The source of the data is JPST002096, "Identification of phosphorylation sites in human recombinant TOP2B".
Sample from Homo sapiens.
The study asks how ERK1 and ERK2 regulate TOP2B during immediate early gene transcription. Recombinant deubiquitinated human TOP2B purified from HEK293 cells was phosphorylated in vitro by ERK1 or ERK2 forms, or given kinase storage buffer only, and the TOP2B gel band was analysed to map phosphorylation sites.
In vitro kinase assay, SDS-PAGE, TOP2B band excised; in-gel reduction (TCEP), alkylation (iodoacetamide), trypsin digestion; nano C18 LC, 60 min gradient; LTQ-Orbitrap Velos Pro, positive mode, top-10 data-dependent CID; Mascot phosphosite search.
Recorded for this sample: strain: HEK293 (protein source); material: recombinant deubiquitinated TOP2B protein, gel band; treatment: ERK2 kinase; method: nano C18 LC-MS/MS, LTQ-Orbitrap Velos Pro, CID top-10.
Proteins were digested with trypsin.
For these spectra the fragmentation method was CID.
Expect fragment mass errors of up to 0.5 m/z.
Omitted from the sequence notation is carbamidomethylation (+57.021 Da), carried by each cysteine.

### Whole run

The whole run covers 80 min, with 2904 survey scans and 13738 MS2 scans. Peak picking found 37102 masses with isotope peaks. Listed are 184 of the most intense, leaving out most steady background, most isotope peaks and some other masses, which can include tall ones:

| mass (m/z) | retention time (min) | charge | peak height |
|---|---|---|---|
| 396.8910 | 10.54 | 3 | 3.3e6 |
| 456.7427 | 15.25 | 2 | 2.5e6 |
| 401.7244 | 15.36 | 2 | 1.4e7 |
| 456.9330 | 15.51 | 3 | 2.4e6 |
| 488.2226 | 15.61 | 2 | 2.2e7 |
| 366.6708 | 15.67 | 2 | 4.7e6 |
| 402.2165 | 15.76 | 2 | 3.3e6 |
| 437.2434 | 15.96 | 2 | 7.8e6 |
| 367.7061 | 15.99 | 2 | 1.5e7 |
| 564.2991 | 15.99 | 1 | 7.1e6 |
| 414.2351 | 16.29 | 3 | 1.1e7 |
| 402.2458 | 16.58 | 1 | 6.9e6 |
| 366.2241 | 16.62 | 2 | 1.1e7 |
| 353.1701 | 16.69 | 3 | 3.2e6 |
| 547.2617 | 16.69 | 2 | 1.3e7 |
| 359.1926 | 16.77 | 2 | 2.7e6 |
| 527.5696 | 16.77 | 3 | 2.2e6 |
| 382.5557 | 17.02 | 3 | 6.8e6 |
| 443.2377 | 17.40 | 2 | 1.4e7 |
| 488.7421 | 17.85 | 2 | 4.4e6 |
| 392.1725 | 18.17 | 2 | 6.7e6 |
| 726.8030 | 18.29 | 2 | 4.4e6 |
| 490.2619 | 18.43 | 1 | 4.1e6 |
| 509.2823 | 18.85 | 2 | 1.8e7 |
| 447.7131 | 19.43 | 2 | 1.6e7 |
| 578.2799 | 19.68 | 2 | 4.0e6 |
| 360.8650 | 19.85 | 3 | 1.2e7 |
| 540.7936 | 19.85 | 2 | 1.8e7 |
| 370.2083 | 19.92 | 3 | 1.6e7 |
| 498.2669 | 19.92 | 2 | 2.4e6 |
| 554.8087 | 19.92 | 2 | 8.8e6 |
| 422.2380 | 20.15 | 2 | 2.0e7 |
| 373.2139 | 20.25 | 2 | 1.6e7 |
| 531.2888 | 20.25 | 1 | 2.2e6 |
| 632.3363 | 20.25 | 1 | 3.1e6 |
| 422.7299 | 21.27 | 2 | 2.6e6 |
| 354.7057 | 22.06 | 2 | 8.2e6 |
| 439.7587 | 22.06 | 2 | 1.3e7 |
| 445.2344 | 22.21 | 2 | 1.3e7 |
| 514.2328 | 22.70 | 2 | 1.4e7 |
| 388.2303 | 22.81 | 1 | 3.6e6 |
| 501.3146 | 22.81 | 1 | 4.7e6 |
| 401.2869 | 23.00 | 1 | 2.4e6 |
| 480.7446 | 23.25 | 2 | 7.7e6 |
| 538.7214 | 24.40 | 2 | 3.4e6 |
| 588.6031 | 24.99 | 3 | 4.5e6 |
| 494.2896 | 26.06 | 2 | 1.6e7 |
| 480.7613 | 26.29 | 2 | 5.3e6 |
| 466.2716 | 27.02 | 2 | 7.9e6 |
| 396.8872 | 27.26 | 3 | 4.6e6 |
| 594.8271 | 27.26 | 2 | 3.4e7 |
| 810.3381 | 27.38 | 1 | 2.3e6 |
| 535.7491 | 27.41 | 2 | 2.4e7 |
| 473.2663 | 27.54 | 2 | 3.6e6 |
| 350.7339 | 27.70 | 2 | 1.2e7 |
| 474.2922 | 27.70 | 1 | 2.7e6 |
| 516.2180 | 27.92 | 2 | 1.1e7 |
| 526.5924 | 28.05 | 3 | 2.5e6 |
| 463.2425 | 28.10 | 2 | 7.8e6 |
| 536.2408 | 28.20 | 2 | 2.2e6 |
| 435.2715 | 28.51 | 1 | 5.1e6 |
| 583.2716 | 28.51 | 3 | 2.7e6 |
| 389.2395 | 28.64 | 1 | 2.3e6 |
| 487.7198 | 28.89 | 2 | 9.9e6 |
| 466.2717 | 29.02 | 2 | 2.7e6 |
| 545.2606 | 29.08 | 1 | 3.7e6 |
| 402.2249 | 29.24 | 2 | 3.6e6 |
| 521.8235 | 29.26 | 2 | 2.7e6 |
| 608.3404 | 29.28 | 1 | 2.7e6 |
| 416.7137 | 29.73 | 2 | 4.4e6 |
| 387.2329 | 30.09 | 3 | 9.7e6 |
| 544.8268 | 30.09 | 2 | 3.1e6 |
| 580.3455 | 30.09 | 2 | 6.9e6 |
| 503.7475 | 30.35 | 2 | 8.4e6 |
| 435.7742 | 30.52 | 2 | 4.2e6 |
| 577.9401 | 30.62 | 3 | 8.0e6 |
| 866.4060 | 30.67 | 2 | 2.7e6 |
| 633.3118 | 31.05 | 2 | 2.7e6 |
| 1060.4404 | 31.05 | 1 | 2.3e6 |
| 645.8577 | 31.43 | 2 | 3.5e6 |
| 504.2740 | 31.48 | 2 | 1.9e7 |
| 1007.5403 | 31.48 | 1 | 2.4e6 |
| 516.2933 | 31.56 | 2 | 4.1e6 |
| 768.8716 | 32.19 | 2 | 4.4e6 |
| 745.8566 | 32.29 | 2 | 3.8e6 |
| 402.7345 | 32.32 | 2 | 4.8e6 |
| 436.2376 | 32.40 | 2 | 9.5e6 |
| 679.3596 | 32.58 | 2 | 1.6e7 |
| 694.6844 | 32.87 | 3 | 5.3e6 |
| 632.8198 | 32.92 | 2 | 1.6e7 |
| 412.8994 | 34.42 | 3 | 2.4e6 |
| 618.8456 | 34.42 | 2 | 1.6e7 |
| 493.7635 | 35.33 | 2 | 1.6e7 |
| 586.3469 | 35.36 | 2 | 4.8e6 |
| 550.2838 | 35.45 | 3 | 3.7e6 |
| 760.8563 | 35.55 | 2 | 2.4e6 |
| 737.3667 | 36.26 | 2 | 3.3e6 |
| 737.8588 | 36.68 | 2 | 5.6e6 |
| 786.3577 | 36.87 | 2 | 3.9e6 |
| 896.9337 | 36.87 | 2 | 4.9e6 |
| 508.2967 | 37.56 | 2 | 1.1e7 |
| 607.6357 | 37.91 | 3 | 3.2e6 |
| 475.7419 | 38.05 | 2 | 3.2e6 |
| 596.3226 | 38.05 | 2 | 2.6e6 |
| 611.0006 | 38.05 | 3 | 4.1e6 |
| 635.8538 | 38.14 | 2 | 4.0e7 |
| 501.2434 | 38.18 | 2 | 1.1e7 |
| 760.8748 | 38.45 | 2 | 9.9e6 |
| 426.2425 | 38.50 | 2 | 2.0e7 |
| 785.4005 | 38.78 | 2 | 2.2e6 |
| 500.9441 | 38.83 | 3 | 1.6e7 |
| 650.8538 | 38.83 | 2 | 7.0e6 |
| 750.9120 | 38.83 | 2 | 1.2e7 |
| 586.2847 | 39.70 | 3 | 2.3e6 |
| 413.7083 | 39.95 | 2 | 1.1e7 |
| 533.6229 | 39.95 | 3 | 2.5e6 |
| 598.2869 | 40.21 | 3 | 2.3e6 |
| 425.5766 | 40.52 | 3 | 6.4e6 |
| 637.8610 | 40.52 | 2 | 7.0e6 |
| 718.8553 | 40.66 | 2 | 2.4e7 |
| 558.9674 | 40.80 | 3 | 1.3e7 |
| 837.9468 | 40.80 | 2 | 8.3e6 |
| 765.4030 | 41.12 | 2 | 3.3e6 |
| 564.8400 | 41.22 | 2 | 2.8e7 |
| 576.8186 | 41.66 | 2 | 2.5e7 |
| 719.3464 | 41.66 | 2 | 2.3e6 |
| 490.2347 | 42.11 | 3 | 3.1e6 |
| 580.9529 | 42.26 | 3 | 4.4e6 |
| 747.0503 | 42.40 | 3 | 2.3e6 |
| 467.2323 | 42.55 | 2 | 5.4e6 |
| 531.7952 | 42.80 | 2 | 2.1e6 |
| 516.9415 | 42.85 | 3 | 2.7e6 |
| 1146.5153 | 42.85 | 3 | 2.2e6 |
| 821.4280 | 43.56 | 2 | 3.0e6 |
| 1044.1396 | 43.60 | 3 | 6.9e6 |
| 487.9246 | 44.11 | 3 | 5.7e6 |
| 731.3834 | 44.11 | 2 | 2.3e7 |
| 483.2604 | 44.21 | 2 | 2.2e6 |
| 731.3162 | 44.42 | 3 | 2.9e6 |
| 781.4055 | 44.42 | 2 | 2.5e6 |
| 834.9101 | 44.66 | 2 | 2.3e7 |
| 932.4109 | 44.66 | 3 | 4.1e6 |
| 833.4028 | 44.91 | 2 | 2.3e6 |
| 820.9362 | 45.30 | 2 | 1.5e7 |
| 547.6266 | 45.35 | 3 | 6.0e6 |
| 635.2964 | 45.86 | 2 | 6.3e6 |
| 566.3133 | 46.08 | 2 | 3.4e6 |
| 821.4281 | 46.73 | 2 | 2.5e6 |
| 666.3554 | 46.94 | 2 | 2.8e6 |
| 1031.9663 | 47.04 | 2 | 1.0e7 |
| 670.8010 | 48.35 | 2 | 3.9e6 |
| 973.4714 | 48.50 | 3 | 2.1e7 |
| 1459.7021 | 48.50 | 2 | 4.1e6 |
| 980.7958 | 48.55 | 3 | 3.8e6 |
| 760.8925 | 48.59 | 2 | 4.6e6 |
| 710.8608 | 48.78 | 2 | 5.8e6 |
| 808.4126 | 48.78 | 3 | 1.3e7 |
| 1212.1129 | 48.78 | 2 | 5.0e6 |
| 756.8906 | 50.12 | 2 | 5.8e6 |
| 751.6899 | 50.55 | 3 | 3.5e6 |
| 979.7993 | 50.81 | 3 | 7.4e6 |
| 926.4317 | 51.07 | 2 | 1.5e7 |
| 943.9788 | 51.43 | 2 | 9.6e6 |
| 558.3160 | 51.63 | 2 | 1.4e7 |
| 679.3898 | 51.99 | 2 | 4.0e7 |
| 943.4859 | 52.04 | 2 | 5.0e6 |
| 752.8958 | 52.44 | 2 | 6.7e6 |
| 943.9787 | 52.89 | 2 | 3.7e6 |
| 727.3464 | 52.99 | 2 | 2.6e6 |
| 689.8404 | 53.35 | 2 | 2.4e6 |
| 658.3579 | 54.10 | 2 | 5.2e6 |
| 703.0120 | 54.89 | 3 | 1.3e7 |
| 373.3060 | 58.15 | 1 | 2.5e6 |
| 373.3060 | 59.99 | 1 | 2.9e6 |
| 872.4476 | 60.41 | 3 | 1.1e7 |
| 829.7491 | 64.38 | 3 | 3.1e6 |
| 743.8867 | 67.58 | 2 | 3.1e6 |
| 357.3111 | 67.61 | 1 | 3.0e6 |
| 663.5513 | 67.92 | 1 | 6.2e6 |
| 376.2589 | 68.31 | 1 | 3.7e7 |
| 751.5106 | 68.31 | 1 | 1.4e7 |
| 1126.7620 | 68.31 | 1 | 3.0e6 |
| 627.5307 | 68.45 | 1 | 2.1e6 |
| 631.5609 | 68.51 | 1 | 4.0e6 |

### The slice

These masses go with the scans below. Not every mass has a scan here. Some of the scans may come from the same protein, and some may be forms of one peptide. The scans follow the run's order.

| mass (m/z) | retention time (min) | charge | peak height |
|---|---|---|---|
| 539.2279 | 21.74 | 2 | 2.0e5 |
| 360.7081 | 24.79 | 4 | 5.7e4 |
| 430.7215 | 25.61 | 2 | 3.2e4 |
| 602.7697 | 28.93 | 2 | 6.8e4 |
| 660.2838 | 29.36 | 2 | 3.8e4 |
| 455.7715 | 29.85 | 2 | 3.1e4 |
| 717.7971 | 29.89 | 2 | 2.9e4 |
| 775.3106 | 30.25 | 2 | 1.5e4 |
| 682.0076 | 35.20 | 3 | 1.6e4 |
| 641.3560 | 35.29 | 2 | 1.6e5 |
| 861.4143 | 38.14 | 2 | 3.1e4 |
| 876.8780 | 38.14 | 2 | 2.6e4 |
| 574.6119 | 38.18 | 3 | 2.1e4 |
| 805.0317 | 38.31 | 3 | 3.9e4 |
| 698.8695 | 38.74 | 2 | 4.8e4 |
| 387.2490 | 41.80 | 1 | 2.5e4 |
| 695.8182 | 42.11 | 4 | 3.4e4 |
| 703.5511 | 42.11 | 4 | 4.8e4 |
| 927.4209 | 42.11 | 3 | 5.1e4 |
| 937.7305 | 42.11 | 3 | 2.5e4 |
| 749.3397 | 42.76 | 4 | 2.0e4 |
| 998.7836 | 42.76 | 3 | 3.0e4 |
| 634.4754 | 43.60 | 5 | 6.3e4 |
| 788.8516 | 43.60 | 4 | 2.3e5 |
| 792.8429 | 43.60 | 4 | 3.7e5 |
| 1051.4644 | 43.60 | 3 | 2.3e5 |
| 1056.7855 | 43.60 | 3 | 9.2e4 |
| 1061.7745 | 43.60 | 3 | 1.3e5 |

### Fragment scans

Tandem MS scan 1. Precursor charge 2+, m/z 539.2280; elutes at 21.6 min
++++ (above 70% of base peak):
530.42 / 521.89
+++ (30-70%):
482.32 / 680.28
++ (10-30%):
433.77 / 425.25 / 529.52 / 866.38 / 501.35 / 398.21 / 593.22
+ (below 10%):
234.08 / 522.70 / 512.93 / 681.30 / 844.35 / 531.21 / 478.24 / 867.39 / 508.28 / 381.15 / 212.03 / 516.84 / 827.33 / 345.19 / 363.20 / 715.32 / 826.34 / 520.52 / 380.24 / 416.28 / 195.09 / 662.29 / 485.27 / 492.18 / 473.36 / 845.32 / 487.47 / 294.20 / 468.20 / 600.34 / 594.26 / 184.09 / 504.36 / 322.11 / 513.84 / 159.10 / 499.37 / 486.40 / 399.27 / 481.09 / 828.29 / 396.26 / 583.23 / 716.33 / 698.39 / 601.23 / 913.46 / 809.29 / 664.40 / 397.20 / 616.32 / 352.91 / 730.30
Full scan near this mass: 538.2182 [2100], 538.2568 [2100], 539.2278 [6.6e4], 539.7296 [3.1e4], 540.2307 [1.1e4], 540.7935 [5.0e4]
Top hit: NPWSDDESK
Chance of being right: 99%
What each peak is:
195.09 → b2-NH3
212.03 → b2
234.08 → y2
345.19 → y3-H2O
363.20 → y3
380.24 → b3-H2O
381.15 → b3-NH3
398.21 → b3
399.27 → b3 iso1
433.77 → y7 2+
478.24 → y4
482.32 → y8 2+
485.27 → b4
530.42 → prec-H2O 2+
593.22 → y5
594.26 → y5 iso1
662.29 → y6-H2O
680.28 → y6
681.30 → y6 iso1
715.32 → b6
716.33 → b6 iso1
826.34 → b7-H2O
827.33 → b7-NH3
828.29 → b7-NH3 iso1
844.35 → b7
845.32 → b7 iso1
866.38 → y7
867.39 → y7 iso1

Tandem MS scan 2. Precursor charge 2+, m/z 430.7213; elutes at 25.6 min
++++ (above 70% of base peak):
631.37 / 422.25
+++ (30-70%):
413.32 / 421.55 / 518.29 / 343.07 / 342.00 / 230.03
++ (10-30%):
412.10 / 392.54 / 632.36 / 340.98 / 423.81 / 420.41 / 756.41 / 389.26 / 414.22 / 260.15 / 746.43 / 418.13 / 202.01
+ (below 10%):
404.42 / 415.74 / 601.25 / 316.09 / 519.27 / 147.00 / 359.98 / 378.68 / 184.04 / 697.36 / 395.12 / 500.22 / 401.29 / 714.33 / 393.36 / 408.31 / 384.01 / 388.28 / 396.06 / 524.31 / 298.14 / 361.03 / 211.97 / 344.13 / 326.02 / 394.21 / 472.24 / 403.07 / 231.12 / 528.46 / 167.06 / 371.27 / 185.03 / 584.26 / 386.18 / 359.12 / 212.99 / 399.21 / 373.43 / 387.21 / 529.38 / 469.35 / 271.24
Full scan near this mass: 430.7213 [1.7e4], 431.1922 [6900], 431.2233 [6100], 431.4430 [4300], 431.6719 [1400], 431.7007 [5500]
Top hit: NDLEELK
Chance of being right: 99%
What each peak is:
202.01 → a2
230.03 → b2
260.15 → y2
316.09 → y5 2+
343.07 → b3
371.27 → y3-H2O
389.26 → y3
421.55 → prec-H2O 2+
472.24 → b4
500.22 → y4-H2O
518.29 → y4
519.27 → y4 iso1
584.26 → b5-NH3
601.25 → b5
631.37 → y5
632.36 → y5 iso1
697.36 → b6-NH3
714.33 → b6
746.43 → y6

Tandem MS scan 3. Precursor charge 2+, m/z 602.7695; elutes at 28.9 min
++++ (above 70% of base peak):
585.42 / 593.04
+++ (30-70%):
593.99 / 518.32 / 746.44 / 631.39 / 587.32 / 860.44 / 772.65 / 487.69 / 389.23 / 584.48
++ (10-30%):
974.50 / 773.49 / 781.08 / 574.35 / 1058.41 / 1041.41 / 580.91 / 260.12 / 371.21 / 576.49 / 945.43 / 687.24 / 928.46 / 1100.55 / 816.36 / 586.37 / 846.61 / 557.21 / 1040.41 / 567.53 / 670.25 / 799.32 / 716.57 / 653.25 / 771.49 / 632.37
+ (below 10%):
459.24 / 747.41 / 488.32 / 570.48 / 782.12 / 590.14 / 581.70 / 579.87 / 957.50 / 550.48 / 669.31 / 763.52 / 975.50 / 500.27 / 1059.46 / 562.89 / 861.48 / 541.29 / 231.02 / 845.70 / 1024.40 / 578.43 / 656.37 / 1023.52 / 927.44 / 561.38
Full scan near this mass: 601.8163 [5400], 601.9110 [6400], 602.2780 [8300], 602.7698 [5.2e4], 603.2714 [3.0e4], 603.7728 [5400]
Against scan 2, this peptide measures about 344.10 Da heavier. The peaks in common include scan 2's y2, y3, y4, y5 and y6. Moved by the same mass, divided by the ion's charge: scan 2's b3 to 687.24 (b6 here), b4 to 816.36 (b7 here), b5 to 945.43 (b8 here), b6 to 1058.41 (b9 here), y5 2+ to 487.69 (y8 2+ here).
Top hit: DDNNDLEELK
Chance of being right: 99%
What each peak is:
231.02 → b2
260.12 → y2
371.21 → y3-H2O
389.23 → y3
459.24 → b4
487.69 → y8 2+
500.27 → y4-H2O
518.32 → y4
557.21 → b5-NH3
631.39 → y5
632.37 → y5 iso1
669.31 → b6-H2O
670.25 → b6-NH3
687.24 → b6
746.44 → y6
747.41 → y6 iso1
799.32 → b7-NH3
816.36 → b7
860.44 → y7
861.48 → y7 iso1
927.44 → b8-H2O
945.43 → b8
957.50 → y8-NH3
974.50 → y8
975.50 → y8 iso1
1040.41 → b9-H2O
1041.41 → b9-NH3
1058.41 → b9
1059.46 → b9 iso1

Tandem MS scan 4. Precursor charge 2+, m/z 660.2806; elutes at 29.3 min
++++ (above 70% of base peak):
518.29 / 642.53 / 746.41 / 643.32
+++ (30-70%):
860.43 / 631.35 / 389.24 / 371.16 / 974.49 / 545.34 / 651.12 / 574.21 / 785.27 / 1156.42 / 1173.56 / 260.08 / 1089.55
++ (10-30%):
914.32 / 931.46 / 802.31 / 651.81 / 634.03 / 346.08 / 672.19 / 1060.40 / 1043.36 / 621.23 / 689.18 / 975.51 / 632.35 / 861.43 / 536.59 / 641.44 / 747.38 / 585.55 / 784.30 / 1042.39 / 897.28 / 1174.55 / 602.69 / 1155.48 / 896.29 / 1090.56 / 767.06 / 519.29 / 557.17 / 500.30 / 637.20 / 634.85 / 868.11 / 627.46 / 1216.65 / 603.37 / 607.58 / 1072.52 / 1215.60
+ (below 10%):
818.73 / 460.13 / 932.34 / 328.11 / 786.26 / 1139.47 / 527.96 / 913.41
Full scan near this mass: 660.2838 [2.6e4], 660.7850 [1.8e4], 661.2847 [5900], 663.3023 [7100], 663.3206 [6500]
Compared with scan 3, the neutral mass is about 115.02 Da heavier. Shared peaks include scan 3's y2, y3, y4, y5, y6, y7 and y8. Moved by the same mass: that scan's b2 to 346.08 (b3 here), b4 to 574.21 (b5 here), b6 to 802.31 (b7 here), b7 to 931.46 (b8 here), b8 to 1060.40 (b9 here).
Top hit: DDDNNDLEELK
Chance of being right: 99%
What each peak is:
260.08 → y2
328.11 → b3-H2O
346.08 → b3
389.24 → y3
460.13 → b4
500.30 → y4-H2O
518.29 → y4
519.29 → y4 iso1
545.34 → y9 2+
557.17 → b5-NH3
574.21 → b5
631.35 → y5
632.35 → y5 iso1
651.12 → prec-H2O 2+
672.19 → b6-NH3
689.18 → b6
746.41 → y6
747.38 → y6 iso1
784.30 → b7-H2O
785.27 → b7-NH3
786.26 → b7-NH3 iso1
802.31 → b7
860.43 → y7
861.43 → y7 iso1
913.41 → b8-H2O
914.32 → b8-NH3
931.46 → b8
932.34 → b8 iso1
974.49 → y8
975.51 → y8 iso1
1042.39 → b9-H2O
1043.36 → b9-NH3
1060.40 → b9
1072.52 → y9-NH3
1089.55 → y9
1090.56 → y9 iso1
1155.48 → b10-H2O
1156.42 → b10-NH3
1173.56 → b10
1174.55 → b10 iso1

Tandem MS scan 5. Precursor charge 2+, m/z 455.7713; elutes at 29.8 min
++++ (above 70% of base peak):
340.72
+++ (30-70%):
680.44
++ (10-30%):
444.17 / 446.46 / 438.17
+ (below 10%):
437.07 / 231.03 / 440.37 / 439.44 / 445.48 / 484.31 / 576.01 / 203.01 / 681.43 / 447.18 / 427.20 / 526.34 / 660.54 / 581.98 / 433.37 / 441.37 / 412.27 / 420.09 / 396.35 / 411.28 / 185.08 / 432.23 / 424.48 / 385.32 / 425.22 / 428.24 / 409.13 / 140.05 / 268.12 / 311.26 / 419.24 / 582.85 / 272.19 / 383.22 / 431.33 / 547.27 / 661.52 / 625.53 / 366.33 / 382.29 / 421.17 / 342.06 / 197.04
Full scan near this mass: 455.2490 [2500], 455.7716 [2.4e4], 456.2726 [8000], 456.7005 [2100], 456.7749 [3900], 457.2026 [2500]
Top hit: TEPVVIPR
Chance of being right: 95%
What each peak is:
203.01 → a2
231.03 → b2
340.72 → y6 2+
427.20 → b4
446.46 → prec-H2O 2+
484.31 → y4
526.34 → b5
680.44 → y6
681.43 → y6 iso1

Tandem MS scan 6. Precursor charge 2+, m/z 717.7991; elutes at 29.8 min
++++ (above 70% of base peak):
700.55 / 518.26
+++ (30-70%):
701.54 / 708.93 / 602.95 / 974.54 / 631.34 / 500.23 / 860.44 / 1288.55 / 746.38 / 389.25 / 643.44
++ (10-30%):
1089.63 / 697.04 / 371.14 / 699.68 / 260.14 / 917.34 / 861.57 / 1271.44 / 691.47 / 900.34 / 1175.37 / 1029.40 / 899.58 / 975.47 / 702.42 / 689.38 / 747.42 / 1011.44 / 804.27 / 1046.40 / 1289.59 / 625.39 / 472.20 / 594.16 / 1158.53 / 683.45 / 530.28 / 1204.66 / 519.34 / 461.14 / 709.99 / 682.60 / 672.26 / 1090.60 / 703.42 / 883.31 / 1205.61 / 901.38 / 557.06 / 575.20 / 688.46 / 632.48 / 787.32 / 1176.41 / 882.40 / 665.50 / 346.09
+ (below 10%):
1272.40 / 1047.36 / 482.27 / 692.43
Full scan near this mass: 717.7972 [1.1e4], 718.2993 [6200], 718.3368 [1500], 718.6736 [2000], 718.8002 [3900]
Relative to scan 4, the neutral mass is about 115.04 Da heavier. Recurring here: that scan's y2, y3, y4, y5, y6, y7, y8 and y9. Shifted by that mass: that scan's b4 to 575.20 (b5 here), b6 to 804.27 (b7 here), b7 to 917.34 (b8 here), b8 to 1046.40 (b9 here), b9 to 1175.37 (b10 here).
Top hit: DDDDNNDLEELK
Chance of being right: 99%
What each peak is:
260.14 → y2
346.09 → b3
389.25 → y3
461.14 → b4
518.26 → y4
519.34 → y4 iso1
557.06 → b5-H2O
575.20 → b5
602.95 → y10 2+
631.34 → y5
632.48 → y5 iso1
672.26 → b6-NH3
708.93 → prec-H2O 2+
746.38 → y6
747.42 → y6 iso1
804.27 → b7
860.44 → y7
861.57 → y7 iso1
900.34 → b8-NH3
901.38 → b8-NH3 iso1
917.34 → b8
974.54 → y8
975.47 → y8 iso1
1029.40 → b9-NH3
1046.40 → b9
1047.36 → b9 iso1
1089.63 → y9
1090.60 → y9 iso1
1175.37 → b10
1176.41 → b10 iso1
1204.66 → y10
1205.61 → y10 iso1
1271.44 → b11-NH3
1272.40 → b11-NH3 iso1
1288.55 → b11
1289.59 → b11 iso1

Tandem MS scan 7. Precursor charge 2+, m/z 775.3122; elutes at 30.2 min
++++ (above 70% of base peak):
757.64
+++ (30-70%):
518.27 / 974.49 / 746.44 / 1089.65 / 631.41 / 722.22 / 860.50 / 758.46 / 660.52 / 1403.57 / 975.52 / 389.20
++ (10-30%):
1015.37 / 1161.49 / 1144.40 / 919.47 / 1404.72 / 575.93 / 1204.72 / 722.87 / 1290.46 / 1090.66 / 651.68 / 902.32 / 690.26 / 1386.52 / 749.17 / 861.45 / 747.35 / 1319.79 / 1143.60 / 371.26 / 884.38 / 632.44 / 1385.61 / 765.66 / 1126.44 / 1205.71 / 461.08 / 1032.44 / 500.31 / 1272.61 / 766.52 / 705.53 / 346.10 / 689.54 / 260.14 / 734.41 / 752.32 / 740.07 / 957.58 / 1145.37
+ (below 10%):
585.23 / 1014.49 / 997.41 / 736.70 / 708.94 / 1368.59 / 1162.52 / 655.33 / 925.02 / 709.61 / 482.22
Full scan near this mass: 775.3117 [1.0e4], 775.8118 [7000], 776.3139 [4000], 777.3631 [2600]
Relative to scan 6, the neutral mass is about 115.03 Da heavier. Recurring here: that scan's y3, y4, y5, y6, y7, y8, y9 and y10. Moved by the same mass: scan 6's b5 to 690.26 (b6 here), b7 to 919.47 (b8 here), b8 to 1032.44 (b9 here), b9 to 1161.49 (b10 here), b10 to 1290.46 (b11 here).
Top hit: DDDDDNNDLEELK
Chance of being right: 99%
What each peak is:
260.14 → y2
346.10 → b3
371.26 → y3-H2O
389.20 → y3
461.08 → b4
500.31 → y4-H2O
518.27 → y4
631.41 → y5
632.44 → y5 iso1
660.52 → y11 2+
690.26 → b6
746.44 → y6
747.35 → y6 iso1
860.50 → y7
861.45 → y7 iso1
902.32 → b8-NH3
919.47 → b8
957.58 → y8-NH3
974.49 → y8
975.52 → y8 iso1
1014.49 → b9-H2O
1015.37 → b9-NH3
1032.44 → b9
1089.65 → y9
1090.66 → y9 iso1
1144.40 → b10-NH3
1145.37 → b10-NH3 iso1
1161.49 → b10
1162.52 → b10 iso1
1204.72 → y10
1205.71 → y10 iso1
1290.46 → b11
1319.79 → y11
1385.61 → b12-H2O
1386.52 → b12-NH3
1403.57 → b12
1404.72 → b12 iso1

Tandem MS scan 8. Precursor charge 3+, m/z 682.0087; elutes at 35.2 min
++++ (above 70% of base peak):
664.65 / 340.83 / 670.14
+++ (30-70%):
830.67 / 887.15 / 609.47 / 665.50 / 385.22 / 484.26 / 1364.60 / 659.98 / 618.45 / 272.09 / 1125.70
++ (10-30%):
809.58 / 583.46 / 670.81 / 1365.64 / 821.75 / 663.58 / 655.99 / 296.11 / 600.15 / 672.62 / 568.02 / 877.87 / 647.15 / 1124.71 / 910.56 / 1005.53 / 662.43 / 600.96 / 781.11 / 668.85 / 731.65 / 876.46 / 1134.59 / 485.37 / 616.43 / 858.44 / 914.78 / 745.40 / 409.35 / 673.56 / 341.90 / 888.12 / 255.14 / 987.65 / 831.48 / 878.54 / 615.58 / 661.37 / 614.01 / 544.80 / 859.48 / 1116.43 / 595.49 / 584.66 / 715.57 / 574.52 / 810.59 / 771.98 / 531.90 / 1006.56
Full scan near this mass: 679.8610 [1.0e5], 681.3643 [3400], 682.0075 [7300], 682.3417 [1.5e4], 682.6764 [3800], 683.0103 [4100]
Relative to scan 5, the neutral mass is about 1133.48 Da heavier. Shared peaks include that scan's y4 and y6 2+. Moved by the same mass: scan 5's b2 to 1364.60 (b12 here).
Top hit: ESKSESDLEETEPVVIPR
Chance of being right: 99%
What each peak is:
255.14 → y2-NH3
272.09 → y2
340.83 → y6 2+
385.22 → y3
484.26 → y4
485.37 → y4 iso1
568.02 → b10 2+
583.46 → y5
609.47 → b11-H2O 2+
618.45 → b11 2+
662.43 → y6-H2O
731.65 → b13 2+
771.98 → b14-H2O 2+
781.11 → b14 2+
809.58 → y7
810.59 → y7 iso1
830.67 → b15 2+
858.44 → b8-H2O
876.46 → b8
877.87 → b16-H2O 2+
887.15 → b16 2+
910.56 → y8
914.78 → y16 2+
1005.53 → b9
1006.56 → b9 iso1
1116.43 → b10-H2O
1134.59 → b10
1364.60 → b12
1365.64 → b12 iso1

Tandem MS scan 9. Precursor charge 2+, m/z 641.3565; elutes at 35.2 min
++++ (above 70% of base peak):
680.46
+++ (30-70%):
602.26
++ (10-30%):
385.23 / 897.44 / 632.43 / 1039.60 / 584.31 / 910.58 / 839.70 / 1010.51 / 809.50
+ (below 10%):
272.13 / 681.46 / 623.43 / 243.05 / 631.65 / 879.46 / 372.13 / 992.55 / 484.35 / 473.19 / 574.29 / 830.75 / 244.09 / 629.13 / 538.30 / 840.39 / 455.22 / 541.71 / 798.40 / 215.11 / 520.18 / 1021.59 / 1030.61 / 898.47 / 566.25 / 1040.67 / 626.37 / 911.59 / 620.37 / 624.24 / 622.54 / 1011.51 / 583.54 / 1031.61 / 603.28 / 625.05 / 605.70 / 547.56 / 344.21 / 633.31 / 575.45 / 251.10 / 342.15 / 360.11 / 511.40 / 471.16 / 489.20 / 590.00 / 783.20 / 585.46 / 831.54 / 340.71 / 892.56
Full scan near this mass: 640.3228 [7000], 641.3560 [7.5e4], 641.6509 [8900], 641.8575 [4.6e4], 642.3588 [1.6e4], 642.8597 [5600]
Compared with scan 5, the neutral mass is about 371.17 Da heavier. The peaks in common include scan 5's y4 and y6. Moved by the same mass: scan 5's b2 to 602.26 (b5 here), b4 to 798.40 (b7 here), b5 to 897.44 (b8 here).
Top hit: LEETEPVVIPR
Chance of being right: 99%
What each peak is:
215.11 → a2
243.05 → b2
272.13 → y2
372.13 → b3
385.23 → y3
455.22 → b4-H2O
473.19 → b4
484.35 → y4
520.18 → y9 2+
574.29 → a5
584.31 → b5-H2O
585.46 → b5-H2O iso1
602.26 → b5
603.28 → b5 iso1
632.43 → prec-H2O 2+
680.46 → y6
681.46 → y6 iso1
798.40 → b7
809.50 → y7
879.46 → b8-H2O
897.44 → b8
898.47 → b8 iso1
910.58 → y8
911.59 → y8 iso1
992.55 → b9-H2O
1010.51 → b9
1011.51 → b9 iso1
1021.59 → y9-H2O
1039.60 → y9
1040.67 → y9 iso1

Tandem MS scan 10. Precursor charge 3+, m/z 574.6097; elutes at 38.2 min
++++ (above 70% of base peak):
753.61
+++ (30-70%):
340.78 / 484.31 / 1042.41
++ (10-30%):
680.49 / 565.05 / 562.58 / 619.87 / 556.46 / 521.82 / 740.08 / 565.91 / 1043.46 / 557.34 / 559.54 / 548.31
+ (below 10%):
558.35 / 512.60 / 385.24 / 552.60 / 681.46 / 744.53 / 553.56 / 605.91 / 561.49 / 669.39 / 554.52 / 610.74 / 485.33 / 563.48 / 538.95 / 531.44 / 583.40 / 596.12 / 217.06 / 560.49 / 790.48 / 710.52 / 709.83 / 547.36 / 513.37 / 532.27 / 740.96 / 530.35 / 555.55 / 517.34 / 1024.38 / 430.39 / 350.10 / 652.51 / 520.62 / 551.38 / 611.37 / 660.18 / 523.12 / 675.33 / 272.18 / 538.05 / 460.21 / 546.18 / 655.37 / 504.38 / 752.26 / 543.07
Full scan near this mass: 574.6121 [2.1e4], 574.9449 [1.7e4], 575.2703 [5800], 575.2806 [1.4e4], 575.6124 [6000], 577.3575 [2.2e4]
Against scan 8, the neutral mass is about 322.20 Da lighter. The peaks in common include scan 8's y2, y3, y4, y5 and y6 2+. Moved by the same mass, divided by the ion's charge: scan 8's b12 to 1042.41 (b9 here), b14 2+ to 619.87 (b11 2+ here), b15 2+ to 669.39 (b12 2+ here), y16 2+ to 753.61 (y13 2+ here).
Top hit: SESDLEETEPVVIPR plus a sodium ion in place of a proton (+21.982 Da), site not determined
Chance of being right: 90%
What each peak is:
217.06 → b2
272.18 → y2
340.78 → y6 2+
385.24 → y3
484.31 → y4
485.33 → y4 iso1
512.60 → b9-H2O 2+
521.82 → b9 2+
531.44 → y9 2+
583.40 → y5
619.87 → b11 2+
652.51 → y11 2+
669.39 → b12 2+
680.49 → y6
681.46 → y6 iso1
709.83 → y12 2+
744.53 → y13-H2O 2+
753.61 → y13 2+
790.48 → b7
1024.38 → b9-H2O
1042.41 → b9
1043.46 → b9 iso1

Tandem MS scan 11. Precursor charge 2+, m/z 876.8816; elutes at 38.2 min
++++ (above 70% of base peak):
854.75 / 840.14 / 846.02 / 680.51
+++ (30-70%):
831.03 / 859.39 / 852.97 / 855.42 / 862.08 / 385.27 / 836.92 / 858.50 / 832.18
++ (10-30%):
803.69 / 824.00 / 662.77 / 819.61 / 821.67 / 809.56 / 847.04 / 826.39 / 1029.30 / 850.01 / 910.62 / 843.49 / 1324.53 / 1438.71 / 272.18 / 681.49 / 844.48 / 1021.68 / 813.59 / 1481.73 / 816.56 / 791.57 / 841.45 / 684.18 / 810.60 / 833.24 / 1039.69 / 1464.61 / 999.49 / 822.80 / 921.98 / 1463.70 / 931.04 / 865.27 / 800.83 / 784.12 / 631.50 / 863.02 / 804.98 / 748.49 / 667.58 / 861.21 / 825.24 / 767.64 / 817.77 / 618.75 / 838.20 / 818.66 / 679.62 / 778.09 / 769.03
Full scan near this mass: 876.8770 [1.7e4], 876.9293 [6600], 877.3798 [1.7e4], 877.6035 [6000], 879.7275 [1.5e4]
Relative to scan 10, this peptide measures about 30.94 Da heavier. The peaks in common include that scan's y2, y3 and y6. Shifted by that mass, divided by the ion's charge: that scan's y13 2+ to 769.03.
Top hit: SESDLEETEPVVIPR with an iron(III) ion in place of three protons (+52.911 Da); the site is not settled
Chance of being right: 90%
What each peak is:
272.18 → y2
385.27 → y3
680.51 → y6
681.49 → y6 iso1
769.03 → y13 2+
791.57 → y7-H2O
809.56 → y7
810.60 → y7 iso1
910.62 → y8
1039.69 → y9
1463.70 → b13-H2O
1481.73 → b13

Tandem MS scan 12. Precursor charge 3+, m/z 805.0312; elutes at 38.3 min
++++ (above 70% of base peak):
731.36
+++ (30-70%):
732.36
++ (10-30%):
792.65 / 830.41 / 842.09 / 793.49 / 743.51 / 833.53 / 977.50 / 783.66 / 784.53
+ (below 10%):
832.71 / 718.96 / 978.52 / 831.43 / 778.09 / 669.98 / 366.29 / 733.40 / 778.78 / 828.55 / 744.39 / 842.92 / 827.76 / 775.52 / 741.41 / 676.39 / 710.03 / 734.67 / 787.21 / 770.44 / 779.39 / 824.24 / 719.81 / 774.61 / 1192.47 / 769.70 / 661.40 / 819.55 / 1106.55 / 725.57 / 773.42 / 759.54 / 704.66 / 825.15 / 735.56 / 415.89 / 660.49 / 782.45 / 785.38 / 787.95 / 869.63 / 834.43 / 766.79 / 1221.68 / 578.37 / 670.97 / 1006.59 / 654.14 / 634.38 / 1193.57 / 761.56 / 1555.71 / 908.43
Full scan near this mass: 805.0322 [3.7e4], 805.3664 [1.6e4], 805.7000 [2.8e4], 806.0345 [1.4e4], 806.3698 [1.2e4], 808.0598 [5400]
Top hit: no peptide assigned

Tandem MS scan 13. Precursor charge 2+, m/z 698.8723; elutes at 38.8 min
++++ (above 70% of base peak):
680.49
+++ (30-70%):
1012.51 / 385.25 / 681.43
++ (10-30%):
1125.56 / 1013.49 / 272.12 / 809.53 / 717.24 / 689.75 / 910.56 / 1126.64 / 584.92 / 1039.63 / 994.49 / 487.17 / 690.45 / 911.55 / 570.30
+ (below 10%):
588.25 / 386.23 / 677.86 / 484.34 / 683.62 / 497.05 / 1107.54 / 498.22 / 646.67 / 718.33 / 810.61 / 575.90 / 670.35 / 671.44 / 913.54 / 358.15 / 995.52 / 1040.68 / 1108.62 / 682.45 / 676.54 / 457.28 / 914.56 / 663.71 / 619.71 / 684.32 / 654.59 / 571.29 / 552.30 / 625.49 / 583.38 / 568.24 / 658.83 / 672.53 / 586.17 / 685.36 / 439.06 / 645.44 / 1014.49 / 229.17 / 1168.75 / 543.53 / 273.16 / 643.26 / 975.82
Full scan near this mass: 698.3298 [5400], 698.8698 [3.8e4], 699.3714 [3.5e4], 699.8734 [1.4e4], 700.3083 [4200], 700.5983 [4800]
Relative to scan 9, this peptide measures about 115.03 Da heavier. The peaks in common include scan 9's y2, y3, y4, y6, y7, y8 and y9. Moved by the same mass: scan 9's b2 to 358.15 (b3 here), b3 to 487.17 (b4 here), b4 to 588.25 (b5 here), b5 to 717.24 (b6 here), b7 to 913.54 (b8 here).
Top hit: DLEETEPVVIPR
Chance of being right: 99%
What each peak is:
229.17 → b2
272.12 → y2
358.15 → b3
385.25 → y3
386.23 → y3 iso1
484.34 → y4
487.17 → b4
570.30 → b5-H2O
571.29 → b5-H2O iso1
583.38 → y5
584.92 → y10 2+
588.25 → b5
680.49 → y6
681.43 → y6 iso1
689.75 → prec-H2O 2+
717.24 → b6
718.33 → b6 iso1
809.53 → y7
810.61 → y7 iso1
910.56 → y8
911.55 → y8 iso1
913.54 → b8
914.56 → b8 iso1
994.49 → b9-H2O
995.52 → b9-H2O iso1
1012.51 → b9
1013.49 → b9 iso1
1039.63 → y9
1040.68 → y9 iso1
1107.54 → b10-H2O
1108.62 → b10-H2O iso1
1125.56 → b10
1126.64 → b10 iso1
1168.75 → y10

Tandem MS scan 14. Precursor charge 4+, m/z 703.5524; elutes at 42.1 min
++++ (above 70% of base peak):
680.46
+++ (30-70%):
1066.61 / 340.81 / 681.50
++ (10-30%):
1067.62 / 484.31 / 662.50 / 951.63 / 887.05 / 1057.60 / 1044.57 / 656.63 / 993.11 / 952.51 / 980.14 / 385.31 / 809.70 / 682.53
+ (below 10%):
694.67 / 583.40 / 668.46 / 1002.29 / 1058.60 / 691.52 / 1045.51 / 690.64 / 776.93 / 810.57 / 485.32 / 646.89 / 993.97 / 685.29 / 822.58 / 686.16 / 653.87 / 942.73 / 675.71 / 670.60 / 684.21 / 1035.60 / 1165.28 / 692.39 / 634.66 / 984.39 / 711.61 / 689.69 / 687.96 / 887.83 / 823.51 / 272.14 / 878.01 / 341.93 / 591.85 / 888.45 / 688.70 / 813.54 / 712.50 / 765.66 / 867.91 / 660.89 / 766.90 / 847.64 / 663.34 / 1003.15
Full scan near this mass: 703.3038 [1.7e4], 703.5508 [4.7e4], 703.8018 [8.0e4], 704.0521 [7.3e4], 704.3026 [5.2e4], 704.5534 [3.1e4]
Against scan 11, the neutral mass is about 1058.43 Da heavier. Recurring here: that scan's y2, y3 and y6.
Top hit: NPWSDDESKSESDLEETEPVVIPR plus an iron(III) ion in place of three protons (+52.911 Da), site not determined
Chance of being right: 90%
What each peak is:
272.14 → y2
340.81 → y6 2+
385.31 → y3
484.31 → y4
583.40 → y5
656.63 → y17 3+
662.50 → y6-H2O
663.34 → y6-H2O iso1
680.46 → y6
681.50 → y6 iso1
765.66 → b13 2+
887.05 → b15 2+
951.63 → b16 2+
984.39 → y17 2+
993.11 → b17-H2O 2+
1002.29 → b17 2+
1057.60 → b18-H2O 2+
1066.61 → b18 2+

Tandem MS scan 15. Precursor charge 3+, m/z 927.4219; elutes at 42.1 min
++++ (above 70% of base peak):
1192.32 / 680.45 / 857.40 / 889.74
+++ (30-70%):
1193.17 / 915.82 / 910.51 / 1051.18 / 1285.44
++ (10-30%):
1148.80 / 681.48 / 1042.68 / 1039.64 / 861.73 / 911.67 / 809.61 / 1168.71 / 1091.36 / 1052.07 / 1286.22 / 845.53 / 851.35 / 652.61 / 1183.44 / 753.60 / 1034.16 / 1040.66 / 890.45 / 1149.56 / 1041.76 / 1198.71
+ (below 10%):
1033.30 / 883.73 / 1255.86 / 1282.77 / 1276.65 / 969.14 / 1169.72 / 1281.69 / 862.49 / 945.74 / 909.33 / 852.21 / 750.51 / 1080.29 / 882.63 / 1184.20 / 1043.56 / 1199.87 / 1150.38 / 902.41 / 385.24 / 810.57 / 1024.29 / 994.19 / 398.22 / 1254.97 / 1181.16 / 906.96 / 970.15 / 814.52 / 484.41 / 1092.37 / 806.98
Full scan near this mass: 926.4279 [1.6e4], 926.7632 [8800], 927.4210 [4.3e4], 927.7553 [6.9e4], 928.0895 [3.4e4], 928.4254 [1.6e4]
Top hit: unassigned

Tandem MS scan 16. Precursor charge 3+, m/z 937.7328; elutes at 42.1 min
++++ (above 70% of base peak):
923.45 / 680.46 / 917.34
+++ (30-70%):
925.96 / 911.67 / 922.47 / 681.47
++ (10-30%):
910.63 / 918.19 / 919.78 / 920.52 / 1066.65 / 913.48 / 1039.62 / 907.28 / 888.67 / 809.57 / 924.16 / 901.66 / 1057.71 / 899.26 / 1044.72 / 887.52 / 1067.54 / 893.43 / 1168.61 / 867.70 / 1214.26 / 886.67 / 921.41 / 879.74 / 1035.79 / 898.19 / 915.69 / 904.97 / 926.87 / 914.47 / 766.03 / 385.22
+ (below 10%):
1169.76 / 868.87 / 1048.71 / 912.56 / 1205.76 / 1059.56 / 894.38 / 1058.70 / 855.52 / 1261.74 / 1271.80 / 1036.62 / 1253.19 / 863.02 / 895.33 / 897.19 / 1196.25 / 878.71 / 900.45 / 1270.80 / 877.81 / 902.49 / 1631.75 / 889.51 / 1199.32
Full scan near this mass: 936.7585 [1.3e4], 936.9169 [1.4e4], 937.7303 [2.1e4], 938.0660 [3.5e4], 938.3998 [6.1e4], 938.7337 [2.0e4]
The same neutral mass as scan 14, at another charge and at about the same time. A modification may sit on another residue here, which would move the fragments between the two sites. Recurring here: scan 14's b13 2+, b15 2+, b18 2+, y3 and y6.
Top hit: NPWSDDESKSESDLEETEPVVIPR plus an iron(III) ion in place of three protons (+52.911 Da), site not determined
Chance of being right: 90%
What each peak is:
385.22 → y3
680.46 → y6
681.47 → y6 iso1
766.03 → b13 2+
809.57 → y7
867.70 → y22 3+
877.81 → b15-H2O 2+
886.67 → b15 2+
897.19 → b7
910.63 → y8
1039.62 → y9
1066.65 → b18 2+
1168.61 → y10
1169.76 → y10 iso1
1199.32 → b10
1214.26 → b21 2+
1261.74 → b22-H2O 2+
1270.80 → b22 2+

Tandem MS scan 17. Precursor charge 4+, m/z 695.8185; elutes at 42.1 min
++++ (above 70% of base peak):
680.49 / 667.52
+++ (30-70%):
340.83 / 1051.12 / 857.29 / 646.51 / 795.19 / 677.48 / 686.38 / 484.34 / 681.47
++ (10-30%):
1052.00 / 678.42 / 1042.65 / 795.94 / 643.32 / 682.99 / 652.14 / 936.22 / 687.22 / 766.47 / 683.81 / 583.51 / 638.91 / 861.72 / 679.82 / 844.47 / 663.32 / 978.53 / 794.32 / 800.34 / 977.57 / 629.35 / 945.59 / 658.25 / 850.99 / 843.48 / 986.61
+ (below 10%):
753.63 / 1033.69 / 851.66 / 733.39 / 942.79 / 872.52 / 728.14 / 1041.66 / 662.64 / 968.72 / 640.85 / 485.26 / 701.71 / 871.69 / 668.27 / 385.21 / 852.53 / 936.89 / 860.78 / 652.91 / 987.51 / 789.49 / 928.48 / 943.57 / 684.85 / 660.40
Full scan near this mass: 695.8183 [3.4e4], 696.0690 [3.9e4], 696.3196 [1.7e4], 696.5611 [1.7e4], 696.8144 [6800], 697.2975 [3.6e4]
Relative to scan 10, this peptide measures about 1058.44 Da heavier. Shared peaks include scan 10's y3, y4, y5, y6, y6 2+ and y13 2+. Moved by the same mass, divided by the ion's charge: that scan's b9 2+ to 1051.12 (b18 2+ here).
Top hit: NPWSDDESKSESDLEETEPVVIPR, carrying a sodium ion in place of a proton (+21.982 Da) at an undetermined site
Chance of being right: 90%
What each peak is:
340.83 → y6 2+
385.21 → y3
484.34 → y4
583.51 → y5
646.51 → y17 3+
680.49 → y6
681.47 → y6 iso1
753.63 → y13 2+
795.19 → y21 3+
795.94 → b14 2+
844.47 → b7
857.29 → y22 3+
861.72 → y15 2+
871.69 → b15 2+
936.22 → b16 2+
977.57 → b17-H2O 2+
986.61 → b17 2+
1033.69 → y18 2+
1051.12 → b18 2+

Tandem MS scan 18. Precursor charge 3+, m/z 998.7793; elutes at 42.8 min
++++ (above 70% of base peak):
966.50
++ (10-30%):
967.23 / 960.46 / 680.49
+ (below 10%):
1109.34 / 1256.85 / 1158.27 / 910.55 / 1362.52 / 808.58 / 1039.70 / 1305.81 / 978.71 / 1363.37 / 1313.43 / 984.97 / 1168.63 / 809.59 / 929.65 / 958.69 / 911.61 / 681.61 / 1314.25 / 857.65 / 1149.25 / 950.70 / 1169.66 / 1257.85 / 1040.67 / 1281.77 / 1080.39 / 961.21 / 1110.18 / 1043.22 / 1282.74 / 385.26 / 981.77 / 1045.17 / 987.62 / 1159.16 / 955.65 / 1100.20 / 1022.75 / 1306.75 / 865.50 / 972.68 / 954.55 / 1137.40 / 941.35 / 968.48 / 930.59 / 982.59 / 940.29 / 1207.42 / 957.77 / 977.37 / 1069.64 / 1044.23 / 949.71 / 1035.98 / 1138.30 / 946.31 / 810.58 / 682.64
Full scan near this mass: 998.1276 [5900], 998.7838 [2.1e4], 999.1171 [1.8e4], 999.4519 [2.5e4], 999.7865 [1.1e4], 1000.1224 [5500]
Compared with scan 13, this peptide measures about 1597.59 Da heavier. Shared peaks include scan 13's y3, y6, y8, y9 and y10.
Top hit: RNPWS[Phospho]DDESKSESDLEETEPVVIPR
Chance of being right: 90%
What each peak is:
385.26 → y3
680.49 → y6
681.61 → y6 iso1
910.55 → y8
911.61 → y8 iso1
929.65 → b16-H3PO4 2+
966.50 → prec-H3PO4 3+
1039.70 → y9
1040.67 → y9 iso1
1080.39 → b8
1109.34 → b19-H3PO4 2+
1168.63 → y10
1169.66 → y10 iso1
1256.85 → b22-H3PO4 2+
1281.77 → y11
1282.74 → y11 iso1

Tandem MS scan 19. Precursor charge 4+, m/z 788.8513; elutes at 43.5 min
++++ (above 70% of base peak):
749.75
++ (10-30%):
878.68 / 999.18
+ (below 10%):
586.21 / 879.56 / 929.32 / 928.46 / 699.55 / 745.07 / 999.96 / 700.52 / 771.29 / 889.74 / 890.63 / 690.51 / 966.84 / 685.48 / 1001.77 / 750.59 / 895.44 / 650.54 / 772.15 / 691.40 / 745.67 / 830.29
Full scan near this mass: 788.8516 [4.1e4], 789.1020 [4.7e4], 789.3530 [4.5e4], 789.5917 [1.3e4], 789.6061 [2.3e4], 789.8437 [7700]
Top hit: ASPITNDGEDEFVPSDGLDKDEYTFSPGK with a sodium ion in place of a proton (+21.982 Da) (unlocalised)
Chance of being right: 40%
Other possibilities: none of these 60%
What each peak is:
878.68 → y16 2+
928.46 → y8
999.18 → y27 3+

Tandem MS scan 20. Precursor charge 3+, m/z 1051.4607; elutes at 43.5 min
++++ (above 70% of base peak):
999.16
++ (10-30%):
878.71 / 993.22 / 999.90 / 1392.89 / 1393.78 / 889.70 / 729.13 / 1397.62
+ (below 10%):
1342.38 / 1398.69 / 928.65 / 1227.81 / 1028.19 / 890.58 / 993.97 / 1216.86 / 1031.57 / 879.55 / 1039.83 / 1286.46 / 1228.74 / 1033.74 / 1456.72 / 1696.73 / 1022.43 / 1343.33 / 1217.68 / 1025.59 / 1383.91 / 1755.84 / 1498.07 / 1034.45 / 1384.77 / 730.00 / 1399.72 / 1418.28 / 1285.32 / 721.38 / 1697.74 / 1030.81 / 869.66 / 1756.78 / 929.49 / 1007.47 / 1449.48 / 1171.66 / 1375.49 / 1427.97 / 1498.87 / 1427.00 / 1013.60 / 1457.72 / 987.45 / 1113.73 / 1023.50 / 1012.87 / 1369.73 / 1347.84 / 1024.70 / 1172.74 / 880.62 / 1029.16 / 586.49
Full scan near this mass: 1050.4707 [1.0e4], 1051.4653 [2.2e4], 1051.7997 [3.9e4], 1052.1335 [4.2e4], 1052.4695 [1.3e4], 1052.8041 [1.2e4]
Top hit: ASPITNDGEDEFVPSDGLDKDEYTFSPGK, carrying a sodium ion in place of a proton (+21.982 Da) at an undetermined site
Chance of being right: 90%
What each peak is:
721.38 → b7
729.13 → y13 2+
878.71 → y16 2+
999.16 → y27 3+
1022.43 → b10
1023.50 → b10 iso1
1171.66 → y10
1172.74 → y10 iso1
1285.32 → y23 2+
1342.38 → y24 2+
1392.89 → y25 2+
1397.62 → b13
1398.69 → b13 iso1
1456.72 → y13
1457.72 → y13 iso1
1696.73 → b16
1697.74 → b16 iso1
1755.84 → y16
1756.78 → y16 iso1

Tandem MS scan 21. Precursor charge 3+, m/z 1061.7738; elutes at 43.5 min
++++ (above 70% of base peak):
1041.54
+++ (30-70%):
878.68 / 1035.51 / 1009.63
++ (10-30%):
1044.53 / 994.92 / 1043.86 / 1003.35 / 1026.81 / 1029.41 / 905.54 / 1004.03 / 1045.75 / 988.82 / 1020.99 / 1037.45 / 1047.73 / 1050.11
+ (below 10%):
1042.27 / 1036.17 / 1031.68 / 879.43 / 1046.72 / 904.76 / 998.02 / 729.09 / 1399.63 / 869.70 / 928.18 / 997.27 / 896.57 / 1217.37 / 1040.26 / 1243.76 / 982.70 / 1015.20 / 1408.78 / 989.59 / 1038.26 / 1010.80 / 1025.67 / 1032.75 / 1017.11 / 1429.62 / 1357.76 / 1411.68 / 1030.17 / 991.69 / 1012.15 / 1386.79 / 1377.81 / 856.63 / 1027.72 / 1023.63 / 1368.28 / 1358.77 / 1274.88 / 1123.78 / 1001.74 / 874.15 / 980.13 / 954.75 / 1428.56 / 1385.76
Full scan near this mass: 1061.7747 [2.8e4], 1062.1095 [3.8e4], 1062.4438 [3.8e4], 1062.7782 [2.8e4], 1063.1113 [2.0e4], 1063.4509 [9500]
Top hit: ASPITNDGEDEFVPSDGLDKDEYTFSPGK plus an iron(III) ion in place of three protons (+52.911 Da), site not determined
Chance of being right: 40%
Other possibilities: none of these 60%
What each peak is:
878.68 → y16 2+
905.54 → y24 3+
1036.17 → b10-NH3
1357.76 → y24 2+
1399.63 → y12
1428.56 → b13

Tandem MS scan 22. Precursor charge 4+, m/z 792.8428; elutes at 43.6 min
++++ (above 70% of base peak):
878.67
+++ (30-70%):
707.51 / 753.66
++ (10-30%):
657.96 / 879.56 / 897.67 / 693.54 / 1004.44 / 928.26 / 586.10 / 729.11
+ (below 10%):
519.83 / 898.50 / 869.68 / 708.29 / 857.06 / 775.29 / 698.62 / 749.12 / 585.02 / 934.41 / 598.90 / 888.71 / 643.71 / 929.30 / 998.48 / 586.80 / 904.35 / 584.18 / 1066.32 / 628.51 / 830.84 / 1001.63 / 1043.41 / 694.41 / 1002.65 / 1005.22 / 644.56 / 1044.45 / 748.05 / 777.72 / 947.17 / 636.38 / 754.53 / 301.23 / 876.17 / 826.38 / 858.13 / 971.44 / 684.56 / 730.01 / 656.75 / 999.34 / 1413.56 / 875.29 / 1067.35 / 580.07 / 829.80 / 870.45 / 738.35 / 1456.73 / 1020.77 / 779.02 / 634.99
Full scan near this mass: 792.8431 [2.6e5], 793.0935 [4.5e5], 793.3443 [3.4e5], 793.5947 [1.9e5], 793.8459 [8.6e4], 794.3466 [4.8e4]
Relative to scan 20, the neutral mass is about 15.98 Da heavier. Shared peaks include that scan's y13, y13 2+ and y16 2+. Moved by the same mass, divided by the ion's charge: scan 20's b13 to 1413.56, y27 3+ to 1004.44.
Top hit: ASPITNDGEDEFVPSDGLDKDEYTFSPGK with a calcium ion in place of two protons (+37.947 Da); the site is not settled
Chance of being right: 90%
What each peak is:
301.23 → y3
519.83 → b10 2+
586.10 → y16 3+ or y10 2+
636.38 → y6
657.96 → b12 2+
707.51 → b13 2+
729.11 → y13 2+
738.35 → b8-H2O
829.80 → y15 2+
869.68 → y16-H2O 2+
878.67 → y16 2+
928.26 → y17 2+ or y8
1001.63 → y18 2+
1004.44 → y27 3+
1043.41 → y9
1044.45 → y9 iso1
1413.56 → b13
1456.73 → y13

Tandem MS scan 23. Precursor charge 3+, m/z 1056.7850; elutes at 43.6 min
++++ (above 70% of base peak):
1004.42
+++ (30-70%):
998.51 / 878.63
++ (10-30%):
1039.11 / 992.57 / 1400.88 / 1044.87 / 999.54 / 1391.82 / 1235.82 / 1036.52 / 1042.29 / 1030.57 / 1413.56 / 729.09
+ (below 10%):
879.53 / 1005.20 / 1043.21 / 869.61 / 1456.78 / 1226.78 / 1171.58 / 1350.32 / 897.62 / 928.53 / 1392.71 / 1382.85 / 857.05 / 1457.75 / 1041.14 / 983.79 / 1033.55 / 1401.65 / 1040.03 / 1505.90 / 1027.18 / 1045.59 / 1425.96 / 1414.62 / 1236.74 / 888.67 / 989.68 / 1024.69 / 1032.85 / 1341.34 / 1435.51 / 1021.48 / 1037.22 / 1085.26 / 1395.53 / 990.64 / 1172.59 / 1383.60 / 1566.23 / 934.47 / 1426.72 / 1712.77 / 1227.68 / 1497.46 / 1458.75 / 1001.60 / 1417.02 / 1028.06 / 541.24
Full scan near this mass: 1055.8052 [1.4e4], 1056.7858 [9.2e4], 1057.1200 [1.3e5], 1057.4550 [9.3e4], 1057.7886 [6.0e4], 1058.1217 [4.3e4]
Top hit: ASPITNDGEDEFVPSDGLDKDEYTFSPGK, carrying a calcium ion in place of two protons (+37.947 Da) at an undetermined site
Chance of being right: 40%
Other possibilities: none of these 60%
What each peak is:
729.09 → y13 2+
857.05 → b16 2+
869.61 → y16-H2O 2+
878.63 → y16 2+
928.53 → y8
992.57 → y18-H2O 2+
998.51 → y27-H2O 3+ or y27-NH3 3+
1001.60 → y18 2+
1004.42 → y27 3+
1021.48 → b10-NH3
1171.58 → y10
1172.59 → y10 iso1
1226.78 → y22-H2O 2+
1235.82 → y22 2+
1350.32 → y24 2+
1395.53 → b13-H2O
1400.88 → y25 2+
1413.56 → b13
1414.62 → b13 iso1
1456.78 → y13
1457.75 → y13 iso1
1505.90 → y27 2+
1712.77 → b16

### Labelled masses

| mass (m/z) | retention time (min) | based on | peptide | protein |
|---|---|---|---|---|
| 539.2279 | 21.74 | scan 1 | NPWSDDESK | TOP2B |
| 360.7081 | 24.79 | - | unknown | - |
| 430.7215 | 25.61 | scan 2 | NDLEELK | TOP2B |
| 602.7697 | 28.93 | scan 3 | DDNNDLEELK | TOP2B |
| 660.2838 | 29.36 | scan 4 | DDDNNDLEELK | TOP2B |
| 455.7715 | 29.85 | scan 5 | TEPVVIPR | TOP2B |
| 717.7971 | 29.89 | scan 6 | DDDDNNDLEELK | TOP2B |
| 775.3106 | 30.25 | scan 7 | DDDDDNNDLEELK | TOP2B |
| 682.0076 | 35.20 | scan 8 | ESKSESDLEETEPVVIPR | TOP2B |
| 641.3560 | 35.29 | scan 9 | LEETEPVVIPR | TOP2B |
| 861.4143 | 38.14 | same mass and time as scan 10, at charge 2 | SESDLEETEPVVIPR with a sodium ion in place of a proton (+21.982 Da) (unlocalised) | TOP2B |
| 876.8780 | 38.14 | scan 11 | SESDLEETEPVVIPR with an iron(III) ion in place of three protons (+52.911 Da) (unlocalised) | TOP2B |
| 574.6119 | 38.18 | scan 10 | SESDLEETEPVVIPR, carrying a sodium ion in place of a proton (+21.982 Da) at an undetermined site | TOP2B |
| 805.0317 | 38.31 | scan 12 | unknown | - |
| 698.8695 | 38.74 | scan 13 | DLEETEPVVIPR | TOP2B |
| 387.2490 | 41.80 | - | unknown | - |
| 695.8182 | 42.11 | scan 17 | NPWSDDESKSESDLEETEPVVIPR with a sodium ion in place of a proton (+21.982 Da) (unlocalised) | TOP2B |
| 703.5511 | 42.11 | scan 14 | NPWSDDESKSESDLEETEPVVIPR, carrying an iron(III) ion in place of three protons (+52.911 Da) at an undetermined site | TOP2B |
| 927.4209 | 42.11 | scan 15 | unknown | - |
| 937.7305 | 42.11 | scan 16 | NPWSDDESKSESDLEETEPVVIPR plus an iron(III) ion in place of three protons (+52.911 Da), site not determined | TOP2B |
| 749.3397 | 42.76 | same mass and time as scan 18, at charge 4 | RNPWS[Phospho]DDESKSESDLEETEPVVIPR | TOP2B |
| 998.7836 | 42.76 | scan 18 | RNPWS[Phospho]DDESKSESDLEETEPVVIPR | TOP2B |
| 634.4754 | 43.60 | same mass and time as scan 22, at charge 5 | ASPITNDGEDEFVPSDGLDKDEYTFSPGK, carrying a calcium ion in place of two protons (+37.947 Da) at an undetermined site | TOP2B |
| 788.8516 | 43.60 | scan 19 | ASPITNDGEDEFVPSDGLDKDEYTFSPGK with a sodium ion in place of a proton (+21.982 Da); the site is not settled (only a guess) | TOP2B, if the peptide is right |
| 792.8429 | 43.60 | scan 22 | ASPITNDGEDEFVPSDGLDKDEYTFSPGK with a calcium ion in place of two protons (+37.947 Da); the site is not settled | TOP2B |
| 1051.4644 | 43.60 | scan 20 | ASPITNDGEDEFVPSDGLDKDEYTFSPGK + a sodium ion in place of a proton (+21.982 Da) (site open) | TOP2B |
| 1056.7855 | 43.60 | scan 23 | ASPITNDGEDEFVPSDGLDKDEYTFSPGK plus a calcium ion in place of two protons (+37.947 Da), site not determined (only a guess) | TOP2B, if the peptide is right |
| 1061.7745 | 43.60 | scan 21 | ASPITNDGEDEFVPSDGLDKDEYTFSPGK, carrying an iron(III) ion in place of three protons (+52.911 Da) at an undetermined site (only a guess) | TOP2B, if the peptide is right |

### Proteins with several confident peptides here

- Scans 1, 2, 3, 4, 5, 6, 7, 8, 9, 10, 11, 13, 14, 16, 17, 18, 20 and 22: 14 peptides of DNA topoisomerase 2-beta (TOP2B, Q02880). These scans cover residues 1332-1356, 1384-1396 and 1399-1427 of its 1626 residues. Scans 19, 21 and 23 may belong here too.